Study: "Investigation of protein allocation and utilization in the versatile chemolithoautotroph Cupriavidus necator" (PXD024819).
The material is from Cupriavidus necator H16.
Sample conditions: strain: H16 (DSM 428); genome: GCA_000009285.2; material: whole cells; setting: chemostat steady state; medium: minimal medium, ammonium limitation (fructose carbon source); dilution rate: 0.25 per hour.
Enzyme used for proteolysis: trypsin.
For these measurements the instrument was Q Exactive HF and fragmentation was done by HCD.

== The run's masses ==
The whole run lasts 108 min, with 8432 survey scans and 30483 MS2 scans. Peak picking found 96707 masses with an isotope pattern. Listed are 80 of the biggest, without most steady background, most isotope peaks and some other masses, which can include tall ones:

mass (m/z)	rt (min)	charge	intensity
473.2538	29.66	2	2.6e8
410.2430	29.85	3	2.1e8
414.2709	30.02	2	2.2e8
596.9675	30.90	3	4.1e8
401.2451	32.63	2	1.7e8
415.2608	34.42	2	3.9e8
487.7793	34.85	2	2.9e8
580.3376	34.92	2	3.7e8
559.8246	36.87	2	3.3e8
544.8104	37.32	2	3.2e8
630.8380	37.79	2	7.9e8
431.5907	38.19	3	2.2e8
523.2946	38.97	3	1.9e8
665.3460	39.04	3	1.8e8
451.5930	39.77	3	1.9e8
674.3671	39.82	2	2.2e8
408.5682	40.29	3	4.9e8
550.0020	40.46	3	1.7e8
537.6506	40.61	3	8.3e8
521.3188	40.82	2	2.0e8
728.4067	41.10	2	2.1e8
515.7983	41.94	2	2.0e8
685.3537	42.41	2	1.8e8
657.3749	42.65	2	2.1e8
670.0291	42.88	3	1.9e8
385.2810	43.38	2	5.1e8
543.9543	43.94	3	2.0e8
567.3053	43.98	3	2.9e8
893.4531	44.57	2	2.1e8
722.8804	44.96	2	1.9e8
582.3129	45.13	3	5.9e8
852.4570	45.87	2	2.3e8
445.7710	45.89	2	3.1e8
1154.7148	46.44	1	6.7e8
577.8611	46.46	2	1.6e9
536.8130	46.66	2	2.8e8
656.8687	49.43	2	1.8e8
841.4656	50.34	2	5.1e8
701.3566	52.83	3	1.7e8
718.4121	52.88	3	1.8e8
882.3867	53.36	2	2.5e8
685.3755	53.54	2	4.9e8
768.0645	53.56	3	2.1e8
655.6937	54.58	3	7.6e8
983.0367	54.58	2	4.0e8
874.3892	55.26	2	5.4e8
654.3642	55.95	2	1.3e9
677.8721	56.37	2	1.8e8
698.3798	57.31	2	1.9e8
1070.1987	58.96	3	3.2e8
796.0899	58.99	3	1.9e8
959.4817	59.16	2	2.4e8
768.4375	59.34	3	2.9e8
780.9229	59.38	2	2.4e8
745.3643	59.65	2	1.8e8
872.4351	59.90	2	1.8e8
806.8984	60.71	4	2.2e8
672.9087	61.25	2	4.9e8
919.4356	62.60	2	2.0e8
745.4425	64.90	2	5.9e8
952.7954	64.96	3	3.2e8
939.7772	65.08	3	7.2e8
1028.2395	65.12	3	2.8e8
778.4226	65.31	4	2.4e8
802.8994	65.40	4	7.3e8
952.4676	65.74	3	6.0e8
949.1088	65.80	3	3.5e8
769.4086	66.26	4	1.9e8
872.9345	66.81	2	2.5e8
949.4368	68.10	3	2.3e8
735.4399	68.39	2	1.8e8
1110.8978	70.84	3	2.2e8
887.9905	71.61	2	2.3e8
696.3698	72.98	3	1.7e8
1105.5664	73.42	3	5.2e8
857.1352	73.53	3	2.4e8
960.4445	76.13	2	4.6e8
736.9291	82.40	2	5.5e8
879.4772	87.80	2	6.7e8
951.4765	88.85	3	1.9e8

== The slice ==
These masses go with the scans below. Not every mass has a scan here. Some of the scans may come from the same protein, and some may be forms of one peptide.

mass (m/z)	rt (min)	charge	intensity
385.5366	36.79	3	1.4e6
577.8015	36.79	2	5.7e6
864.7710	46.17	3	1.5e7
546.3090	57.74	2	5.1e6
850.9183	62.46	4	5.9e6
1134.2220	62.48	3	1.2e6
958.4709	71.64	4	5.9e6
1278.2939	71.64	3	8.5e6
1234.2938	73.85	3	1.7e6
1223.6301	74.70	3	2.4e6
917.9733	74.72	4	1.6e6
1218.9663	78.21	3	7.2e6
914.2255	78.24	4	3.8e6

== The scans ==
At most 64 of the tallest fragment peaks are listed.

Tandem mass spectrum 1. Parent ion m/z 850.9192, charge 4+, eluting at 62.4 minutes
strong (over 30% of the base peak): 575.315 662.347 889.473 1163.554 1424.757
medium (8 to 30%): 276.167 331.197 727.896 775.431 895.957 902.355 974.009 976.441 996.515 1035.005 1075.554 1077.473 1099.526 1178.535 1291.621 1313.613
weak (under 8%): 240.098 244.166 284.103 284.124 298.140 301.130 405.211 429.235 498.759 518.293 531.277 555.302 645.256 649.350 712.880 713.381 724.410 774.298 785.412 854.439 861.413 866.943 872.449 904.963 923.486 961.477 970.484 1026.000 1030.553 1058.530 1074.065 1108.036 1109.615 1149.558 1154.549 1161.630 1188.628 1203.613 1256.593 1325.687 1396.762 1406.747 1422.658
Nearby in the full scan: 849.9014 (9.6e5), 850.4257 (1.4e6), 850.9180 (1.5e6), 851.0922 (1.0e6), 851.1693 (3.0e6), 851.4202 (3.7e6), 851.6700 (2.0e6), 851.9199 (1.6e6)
Peptide: ESVLVELFRDHVPADTMEEQWNISGLETR (99%)
Assignments: 276.17 is y2 | 405.21 is y3 | 518.29 is y4 | 575.32 is y5 | 662.35 is y6 | 775.43 is y7 | 889.47 is y8 | 1075.55 is y9 | 1203.61 is y10 | 429.24 is b4 | 1188.63 is b10 | 1325.69 is b11 | 1424.76 is b12 | 712.88 is b12++ | 854.44 is b15++ | 904.96 is b16++ | 970.48 is b17++ | 1035.01 is b18++ | 1099.53 is b19++ | 1163.55 is b20++ | 1256.59 is b21++ | 1313.61 is b22++ | 872.45 is y8-NH3 | 1058.53 is y9-NH3 | 298.14 is b3-H2O | 1406.75 is b12-H2O | 895.96 is b16-H2O++ | 961.48 is b17-H2O++ | 1026.00 is b18-H2O++ | 1154.55 is b20-H2O++ | 1396.76 is a12 | 284.12 is int(PAD) | 301.13 is int(WN) | 645.26 is int(PADTME) | 713.38 is b12++ iso1

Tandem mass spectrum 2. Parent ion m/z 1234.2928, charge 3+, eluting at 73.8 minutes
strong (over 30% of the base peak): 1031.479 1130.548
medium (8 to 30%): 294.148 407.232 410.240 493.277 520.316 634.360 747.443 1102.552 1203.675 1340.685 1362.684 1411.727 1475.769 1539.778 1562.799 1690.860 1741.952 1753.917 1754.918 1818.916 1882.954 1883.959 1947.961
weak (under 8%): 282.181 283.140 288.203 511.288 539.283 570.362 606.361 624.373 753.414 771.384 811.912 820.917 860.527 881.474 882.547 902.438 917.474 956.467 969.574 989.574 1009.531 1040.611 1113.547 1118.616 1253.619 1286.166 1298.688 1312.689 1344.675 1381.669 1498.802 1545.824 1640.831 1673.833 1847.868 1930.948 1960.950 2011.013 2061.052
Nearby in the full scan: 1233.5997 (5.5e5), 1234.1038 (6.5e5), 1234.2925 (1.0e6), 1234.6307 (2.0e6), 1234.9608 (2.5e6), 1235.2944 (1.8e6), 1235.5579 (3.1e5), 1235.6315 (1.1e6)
Peptide: LREDW[Dioxidation]GLEVPLAQTIEGAQSIEDEELLNLIM[Oxidation]K (80%)
Assignments: 294.15 is y2 | 407.23 is y3 | 520.32 is y4 | 634.36 is y5 | 747.44 is y6 | 860.53 is y7 | 989.57 is y8 | 1118.62 is y9 | 1362.68 is y11 | 1475.77 is y12 | 1562.80 is y13 | 1690.86 is y14 | 1818.92 is y16 | 1947.96 is y17 | 2061.05 is y18 | 1286.17 is y23++ | 902.44 is b7 | 1031.48 is b8 | 1130.55 is b9 | 1340.69 is b11 | 1411.73 is b12 | 1539.78 is b13 | 1640.83 is b14 | 820.92 is b14++ | 1753.92 is b15 | 1882.95 is b16 | 2011.01 is b18 | 1113.55 is b20++ | 570.36 is y5-CH4SO | 1298.69 is y11-CH4SO | 1344.68 is y11-H2O | 1498.80 is y13-CH4SO | 1673.83 is y14-NH3 | 1754.92 is y16-CH4SO | 1883.96 is y17-CH4SO | 1930.95 is y17-NH3 | 811.91 is b14-H2O++ | 1102.55 is a9 | 1312.69 is a11 | 282.18 is int(PLA) | 410.24 is int(PLAQ) | 511.29 is int(PLAQT) | 624.37 is int(PLAQTI)

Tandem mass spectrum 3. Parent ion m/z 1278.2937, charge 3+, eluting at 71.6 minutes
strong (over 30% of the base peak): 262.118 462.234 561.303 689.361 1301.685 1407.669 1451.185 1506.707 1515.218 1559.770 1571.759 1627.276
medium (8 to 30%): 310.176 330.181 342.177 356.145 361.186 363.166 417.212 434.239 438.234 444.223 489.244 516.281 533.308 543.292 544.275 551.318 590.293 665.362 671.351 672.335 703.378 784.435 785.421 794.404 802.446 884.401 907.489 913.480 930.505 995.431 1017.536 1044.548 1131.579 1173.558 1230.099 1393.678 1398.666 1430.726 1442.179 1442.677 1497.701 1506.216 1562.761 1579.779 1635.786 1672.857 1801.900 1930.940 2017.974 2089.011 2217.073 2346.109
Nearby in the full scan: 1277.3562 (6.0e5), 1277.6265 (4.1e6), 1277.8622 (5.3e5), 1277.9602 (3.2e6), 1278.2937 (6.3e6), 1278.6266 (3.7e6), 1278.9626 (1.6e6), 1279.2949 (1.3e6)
Peptide: VTFNVQIQSPEELEQASEEIEEGLSHLENIQYK with an M+2 precursor (99%)
Assignments: 310.18 is y2 | 438.23 is y3 | 551.32 is y4 | 665.36 is y5 | 794.40 is y6 | 907.49 is y7 | 1044.55 is y8 | 1131.58 is y9 | 1301.69 is y11 | 1430.73 is y12 | 1559.77 is y13 | 1672.86 is y14 | 1801.90 is y15 | 1930.94 is y16 | 2017.97 is y17 | 2089.01 is y18 | 2217.07 is y19 | 2346.11 is y20 | 1173.56 is y20++ | 1230.10 is y21++ | 1407.67 is y24++ | 1451.19 is y25++ | 1515.22 is y26++ | 1571.76 is y27++ | 1635.79 is y28++ | 462.23 is b4 | 561.30 is b5 | 689.36 is b6 | 802.45 is b7 | 930.51 is b8 | 1017.54 is b9 | 533.31 is y4-H2O | 1398.67 is y24-H2O++ | 1442.18 is y25-H2O++ | 1442.68 is y25-NH3++ | 1506.22 is y26-H2O++ | 1506.71 is y26-NH3++ | 1562.76 is y27-H2O++ | 1627.28 is y28-NH3++ | 330.18 is b3-H2O | 444.22 is b4-H2O | 543.29 is b5-H2O | 544.28 is b5-NH3 | 671.35 is b6-H2O | 672.34 is b6-NH3 | 784.44 is b7-H2O | 785.42 is b7-NH3 | 913.48 is b8-NH3 | 434.24 is a4 | 262.12 is int(FN) | 342.18 is int(NVQ) | 356.15 is int(PEE) | 361.19 is int(FNV) | 363.17 is int(TFN) | 489.24 is int(FNVQ)

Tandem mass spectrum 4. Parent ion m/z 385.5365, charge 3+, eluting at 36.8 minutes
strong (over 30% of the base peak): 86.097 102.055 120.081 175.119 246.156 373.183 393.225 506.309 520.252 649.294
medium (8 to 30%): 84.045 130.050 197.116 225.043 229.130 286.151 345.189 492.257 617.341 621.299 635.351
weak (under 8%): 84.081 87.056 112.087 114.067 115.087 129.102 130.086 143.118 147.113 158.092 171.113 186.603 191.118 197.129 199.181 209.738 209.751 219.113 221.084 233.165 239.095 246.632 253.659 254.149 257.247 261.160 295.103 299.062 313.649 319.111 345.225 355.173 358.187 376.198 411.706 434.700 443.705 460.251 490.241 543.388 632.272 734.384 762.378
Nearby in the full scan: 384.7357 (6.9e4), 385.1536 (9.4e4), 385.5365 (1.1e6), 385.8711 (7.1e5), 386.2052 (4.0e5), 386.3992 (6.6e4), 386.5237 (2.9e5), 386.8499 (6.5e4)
Peptide: RESFELFAR (99%)
Assignments: 175.12 is y1 | 246.16 is y2 | 393.23 is y3 | 197.12 is y3++ | 506.31 is y4 | 253.66 is y4++ | 635.35 is y5 | 286.15 is b2 | 373.18 is b3 | 520.25 is b4 | 649.29 is b5 | 762.38 is b6 | 158.09 is y1-NH3 | 229.13 is y2-NH3 | 376.20 is y3-NH3 | 617.34 is y5-H2O | 355.17 is b3-H2O | 632.27 is b5-NH3 | 345.19 is a3 | 492.26 is a4 | 621.30 is a5 | 734.38 is a6 | 191.12 is int(FA-CO) | 219.11 is int(FA) | 233.17 is int(LF-CO) | 261.16 is int(LF) | 84.05 is imm. E-H2O | 86.10 is imm. L/I | 102.06 is imm. E | 112.09 is imm. R-NH3 | 120.08 is imm. F

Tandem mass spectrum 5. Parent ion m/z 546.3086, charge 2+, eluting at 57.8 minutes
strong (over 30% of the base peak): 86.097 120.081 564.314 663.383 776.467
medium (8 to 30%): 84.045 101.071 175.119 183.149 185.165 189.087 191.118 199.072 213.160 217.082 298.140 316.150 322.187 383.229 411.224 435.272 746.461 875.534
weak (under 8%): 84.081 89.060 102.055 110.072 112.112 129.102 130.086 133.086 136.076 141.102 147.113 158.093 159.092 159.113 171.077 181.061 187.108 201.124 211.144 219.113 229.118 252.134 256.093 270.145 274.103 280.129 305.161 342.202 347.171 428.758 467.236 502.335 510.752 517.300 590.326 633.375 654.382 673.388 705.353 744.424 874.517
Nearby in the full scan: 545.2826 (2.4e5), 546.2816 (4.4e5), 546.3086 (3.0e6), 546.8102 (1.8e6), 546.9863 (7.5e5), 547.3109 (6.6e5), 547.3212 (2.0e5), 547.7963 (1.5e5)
Peptide: ESVLVELFR (50%) / ESVIVELFR (50%)
The sequence fits with Ile and with Leu.
Assignments (top candidate): 175.12 is y1 | 322.19 is y2 | 435.27 is y3 | 564.31 is y4 | 663.38 is y5 | 776.47 is y6 | 875.53 is y7 | 217.08 is b2 | 316.15 is b3 | 158.09 is y1-NH3 | 305.16 is y2-NH3 | 199.07 is b2-H2O | 298.14 is b3-H2O | 411.22 is b4-H2O | 102.06 is a1 | 189.09 is a2 | 159.11 is int(SV-CO) | 185.17 is int(VL-CO) | 187.11 is int(SV) | 201.12 is int(VE-CO) | 213.16 is int(VL) | 229.12 is int(VE) | 342.20 is int(LVE) | 84.05 is imm. E-H2O | 86.10 is imm. L/I | 120.08 is imm. F

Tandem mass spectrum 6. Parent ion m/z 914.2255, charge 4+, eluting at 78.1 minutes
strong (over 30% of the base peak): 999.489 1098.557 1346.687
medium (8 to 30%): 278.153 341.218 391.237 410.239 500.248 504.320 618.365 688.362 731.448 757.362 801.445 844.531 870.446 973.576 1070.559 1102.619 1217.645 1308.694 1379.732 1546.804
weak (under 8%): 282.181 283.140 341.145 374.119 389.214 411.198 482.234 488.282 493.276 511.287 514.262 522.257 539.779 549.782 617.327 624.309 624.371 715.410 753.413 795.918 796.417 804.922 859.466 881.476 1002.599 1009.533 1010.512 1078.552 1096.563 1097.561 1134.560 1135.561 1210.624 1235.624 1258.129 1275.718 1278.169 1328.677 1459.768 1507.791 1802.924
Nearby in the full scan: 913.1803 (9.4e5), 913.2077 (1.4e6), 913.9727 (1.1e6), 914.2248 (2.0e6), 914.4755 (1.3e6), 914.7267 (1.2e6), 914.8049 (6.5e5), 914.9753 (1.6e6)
Peptide: LREDWGLEVPLAQTIEGAQSIEDEELLNLIMK with an M+1 precursor (99%)
Assignments: 278.15 is y2 | 391.24 is y3 | 504.32 is y4 | 618.37 is y5 | 731.45 is y6 | 844.53 is y7 | 973.58 is y8 | 1102.62 is y9 | 1217.65 is y10 | 1346.69 is y11 | 1459.77 is y12 | 1546.80 is y13 | 1802.92 is y16 | 1278.17 is y23++ | 514.26 is b4 | 757.36 is b6 | 870.45 is b7 | 999.49 is b8 | 500.25 is b8++ | 1098.56 is b9 | 549.78 is b9++ | 1308.69 is b11 | 1379.73 is b12 | 1507.79 is b13 | 804.92 is b14++ | 1097.56 is b20++ | 1328.68 is y11-H2O | 795.92 is b14-H2O++ | 1070.56 is a9 | 282.18 is int(PLA) | 341.22 is int(LLN) | 374.12 is int(EDE) | 410.24 is int(PLAQ) | 511.29 is int(PLAQT) | 624.37 is int(PLAQTI) | 796.42 is b14-H2O++ iso1

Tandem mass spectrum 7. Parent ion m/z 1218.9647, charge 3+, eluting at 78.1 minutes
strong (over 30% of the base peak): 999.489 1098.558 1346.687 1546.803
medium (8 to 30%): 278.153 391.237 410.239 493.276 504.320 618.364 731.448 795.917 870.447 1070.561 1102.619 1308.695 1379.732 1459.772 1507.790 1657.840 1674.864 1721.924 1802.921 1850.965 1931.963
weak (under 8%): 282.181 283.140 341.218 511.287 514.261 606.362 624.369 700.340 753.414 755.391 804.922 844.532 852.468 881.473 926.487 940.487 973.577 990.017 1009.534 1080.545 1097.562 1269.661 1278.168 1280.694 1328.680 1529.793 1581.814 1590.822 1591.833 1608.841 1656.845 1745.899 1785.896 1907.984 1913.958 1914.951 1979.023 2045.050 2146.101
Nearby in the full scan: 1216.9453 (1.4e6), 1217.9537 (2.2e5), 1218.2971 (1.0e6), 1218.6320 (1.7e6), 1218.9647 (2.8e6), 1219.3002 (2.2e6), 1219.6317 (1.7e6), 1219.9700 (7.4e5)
Peptide: LREDWGLEVPLAQTIEGAQSIEDEELLNLIMK with an M+2 precursor (99%)
Assignments: 278.15 is y2 | 391.24 is y3 | 504.32 is y4 | 618.36 is y5 | 731.45 is y6 | 844.53 is y7 | 973.58 is y8 | 1102.62 is y9 | 1346.69 is y11 | 1459.77 is y12 | 1546.80 is y13 | 1674.86 is y14 | 1745.90 is y15 | 1802.92 is y16 | 1931.96 is y17 | 2045.05 is y18 | 2146.10 is y19 | 1278.17 is y23++ | 514.26 is b4 | 700.34 is b5 | 870.45 is b7 | 999.49 is b8 | 1098.56 is b9 | 1308.70 is b11 | 1379.73 is b12 | 1507.79 is b13 | 1608.84 is b14 | 804.92 is b14++ | 1721.92 is b15 | 1850.97 is b16 | 1907.98 is b17 | 1979.02 is b18 | 990.02 is b18++ | 1097.56 is b20++ | 1328.68 is y11-H2O | 1656.85 is y14-H2O | 1657.84 is y14-NH3 | 1785.90 is y16-NH3 | 1913.96 is y17-H2O | 1914.95 is y17-NH3 | 1269.66 is y23-NH3++ | 1080.55 is b9-H2O | 1590.82 is b14-H2O | 795.92 is b14-H2O++ | 852.47 is b15-H2O++ | 1070.56 is a9 | 1280.69 is a11 | 282.18 is int(PLA) | 341.22 is int(LLN) | 410.24 is int(PLAQ) | 511.29 is int(PLAQT) | 624.37 is int(PLAQTI) | 1591.83 is b14-H2O iso1

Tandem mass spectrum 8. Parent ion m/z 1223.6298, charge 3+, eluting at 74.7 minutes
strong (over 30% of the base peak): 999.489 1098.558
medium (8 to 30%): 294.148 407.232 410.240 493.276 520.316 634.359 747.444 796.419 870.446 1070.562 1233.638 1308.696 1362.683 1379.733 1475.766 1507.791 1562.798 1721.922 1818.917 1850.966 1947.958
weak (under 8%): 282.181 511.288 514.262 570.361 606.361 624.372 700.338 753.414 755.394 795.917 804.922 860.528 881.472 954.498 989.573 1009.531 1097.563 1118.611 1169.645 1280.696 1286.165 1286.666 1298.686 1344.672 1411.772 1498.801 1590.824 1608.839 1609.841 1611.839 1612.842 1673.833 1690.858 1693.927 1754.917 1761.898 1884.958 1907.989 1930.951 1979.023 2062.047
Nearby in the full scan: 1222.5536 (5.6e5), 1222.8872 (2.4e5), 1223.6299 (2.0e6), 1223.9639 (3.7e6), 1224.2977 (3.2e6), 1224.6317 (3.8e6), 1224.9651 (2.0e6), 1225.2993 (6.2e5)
Peptide: LREDWGLEVPLAQTIEGAQSIEDEELLNLIM[Oxidation]K (99%)
Assignments: 294.15 is y2 | 407.23 is y3 | 520.32 is y4 | 634.36 is y5 | 747.44 is y6 | 860.53 is y7 | 989.57 is y8 | 1118.61 is y9 | 1233.64 is y10 | 1362.68 is y11 | 1475.77 is y12 | 1562.80 is y13 | 1690.86 is y14 | 1761.90 is y15 | 1818.92 is y16 | 1947.96 is y17 | 1286.17 is y23++ | 514.26 is b4 | 700.34 is b5 | 870.45 is b7 | 999.49 is b8 | 1098.56 is b9 | 1308.70 is b11 | 1379.73 is b12 | 1507.79 is b13 | 1608.84 is b14 | 804.92 is b14++ | 1721.92 is b15 | 1850.97 is b16 | 1907.99 is b17 | 954.50 is b17++ | 1979.02 is b18 | 1097.56 is b20++ | 570.36 is y5-CH4SO | 1169.65 is y10-CH4SO | 1298.69 is y11-CH4SO | 1344.67 is y11-H2O | 1411.77 is y12-CH4SO | 1498.80 is y13-CH4SO | 1673.83 is y14-NH3 | 1754.92 is y16-CH4SO | 1590.82 is b14-H2O | 795.92 is b14-H2O++ | 1070.56 is a9 | 1280.70 is a11 | 1693.93 is a15 | 282.18 is int(PLA) | 410.24 is int(PLAQ) | 511.29 is int(PLAQT) | 624.37 is int(PLAQTI) | 796.42 is b14-H2O++ iso1 | 1286.67 is y23++ iso1 | 1609.84 is b14 iso1

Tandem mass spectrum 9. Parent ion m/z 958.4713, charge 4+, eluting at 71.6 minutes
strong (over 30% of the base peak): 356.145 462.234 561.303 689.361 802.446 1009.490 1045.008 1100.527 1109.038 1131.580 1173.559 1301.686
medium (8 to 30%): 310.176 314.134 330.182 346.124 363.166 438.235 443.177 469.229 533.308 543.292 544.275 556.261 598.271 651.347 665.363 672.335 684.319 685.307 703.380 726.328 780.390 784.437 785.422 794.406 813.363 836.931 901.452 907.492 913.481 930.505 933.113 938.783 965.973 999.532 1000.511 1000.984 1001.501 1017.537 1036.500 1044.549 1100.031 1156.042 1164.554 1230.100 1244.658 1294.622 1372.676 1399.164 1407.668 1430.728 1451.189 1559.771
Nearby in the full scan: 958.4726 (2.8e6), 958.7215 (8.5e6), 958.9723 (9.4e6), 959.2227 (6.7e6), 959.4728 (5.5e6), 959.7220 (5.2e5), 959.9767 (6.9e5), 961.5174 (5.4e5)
Peptide: VTFNVQIQSPEELEQASEEIEEGLSHLENIQYK (99%)
Assignments: 310.18 is y2 | 438.24 is y3 | 665.36 is y5 | 794.41 is y6 | 907.49 is y7 | 1044.55 is y8 | 1131.58 is y9 | 1244.66 is y10 | 1301.69 is y11 | 651.35 is y11++ | 1430.73 is y12 | 1559.77 is y13 | 780.39 is y13++ | 836.93 is y14++ | 901.45 is y15++ | 965.97 is y16++ | 1009.49 is y17++ | 1045.01 is y18++ | 1109.04 is y19++ | 1173.56 is y20++ | 1230.10 is y21++ | 1294.62 is y22++ | 1407.67 is y24++ | 938.78 is y24+++ | 1451.19 is y25++ | 462.23 is b4 | 561.30 is b5 | 689.36 is b6 | 802.45 is b7 | 930.51 is b8 | 1017.54 is b9 | 1372.68 is b12 | 533.31 is y4-H2O | 1000.98 is y17-NH3++ | 1036.50 is y18-NH3++ | 1100.03 is y19-H2O++ | 1100.53 is y19-NH3++ | 1164.55 is y20-H2O++ | 1399.16 is y24-NH3++ | 330.18 is b3-H2O | 543.29 is b5-H2O | 544.28 is b5-NH3 | 672.34 is b6-NH3 | 784.44 is b7-H2O | 785.42 is b7-NH3 | 913.48 is b8-NH3 | 999.53 is b9-H2O | 1000.51 is b9-NH3 | 314.13 is int(SPE) | 346.12 is int(SEE) | 356.15 is int(PEE) | 363.17 is int(TFN) | 443.18 is int(SPEE) | 469.23 is int(PEEL) | 598.27 is int(PEELE) | 726.33 is int(PEELEQ)

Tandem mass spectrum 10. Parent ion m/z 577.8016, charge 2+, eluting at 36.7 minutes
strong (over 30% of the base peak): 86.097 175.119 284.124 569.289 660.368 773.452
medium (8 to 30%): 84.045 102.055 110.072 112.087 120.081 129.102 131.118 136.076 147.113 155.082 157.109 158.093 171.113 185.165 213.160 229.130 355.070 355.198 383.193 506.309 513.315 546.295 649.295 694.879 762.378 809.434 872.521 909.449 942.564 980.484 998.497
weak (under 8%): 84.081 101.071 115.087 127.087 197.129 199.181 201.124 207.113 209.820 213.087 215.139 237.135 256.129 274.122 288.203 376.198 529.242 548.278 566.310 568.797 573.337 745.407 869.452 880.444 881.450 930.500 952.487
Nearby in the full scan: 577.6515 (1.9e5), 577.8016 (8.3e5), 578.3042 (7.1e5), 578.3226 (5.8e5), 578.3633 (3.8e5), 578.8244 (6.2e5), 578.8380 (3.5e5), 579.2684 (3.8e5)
Same neutral mass as scan 4, in a different charge state and at about the same time. Recurring here: scan 4's b5, b6, y1 and y4.
Peptide: RESFELFAR (99%)
Assignments: 175.12 is y1 | 506.31 is y4 | 869.45 is y7 | 998.50 is y8 | 649.30 is b5 | 762.38 is b6 | 909.45 is b7 | 980.48 is b8 | 157.11 is y1-H2O | 158.09 is y1-NH3 | 229.13 is y2-NH3 | 376.20 is y3-NH3 | 881.45 is a7 | 952.49 is a8 | 568.80 is precursor-H2O++ | 569.29 is precursor-NH3++ | 84.05 is imm. E-H2O | 86.10 is imm. L/I | 102.06 is imm. E | 112.09 is imm. R-NH3 | 120.08 is imm. F

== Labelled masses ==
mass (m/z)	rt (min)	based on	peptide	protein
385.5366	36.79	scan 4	RESFELFAR	secA
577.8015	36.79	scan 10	RESFELFAR	secA
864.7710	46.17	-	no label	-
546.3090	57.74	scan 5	ESVLVELFR (I or L uncertain)	secA
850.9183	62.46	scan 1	ESVLVELFRDHVPADTMEEQWNISGLETR	secA
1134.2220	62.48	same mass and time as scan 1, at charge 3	ESVLVELFRDHVPADTMEEQWNISGLETR	secA
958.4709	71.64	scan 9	VTFNVQIQSPEELEQASEEIEEGLSHLENIQYK	secA
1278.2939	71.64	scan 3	VTFNVQIQSPEELEQASEEIEEGLSHLENIQYK with an M+2 precursor	secA
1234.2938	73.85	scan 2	LREDW[Dioxidation]GLEVPLAQTIEGAQSIEDEELLNLIM[Oxidation]K (uncertain)	secA, if the peptide is right
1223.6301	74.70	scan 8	LREDWGLEVPLAQTIEGAQSIEDEELLNLIM[Oxidation]K	secA
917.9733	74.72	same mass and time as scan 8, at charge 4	LREDWGLEVPLAQTIEGAQSIEDEELLNLIM[Oxidation]K	secA
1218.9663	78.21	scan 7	LREDWGLEVPLAQTIEGAQSIEDEELLNLIMK with an M+2 precursor	secA
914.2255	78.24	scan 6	LREDWGLEVPLAQTIEGAQSIEDEELLNLIMK with an M+1 precursor	secA

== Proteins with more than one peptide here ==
- Scans 1, 3, 4, 5, 6, 7, 8, 9 and 10: 5 peptides of Protein translocase subunit SecA (secA, Q0K6N3). These scans cover residues 691-751, 815-823 and 835-867 of its 925 residues. Scan 2 may belong here too.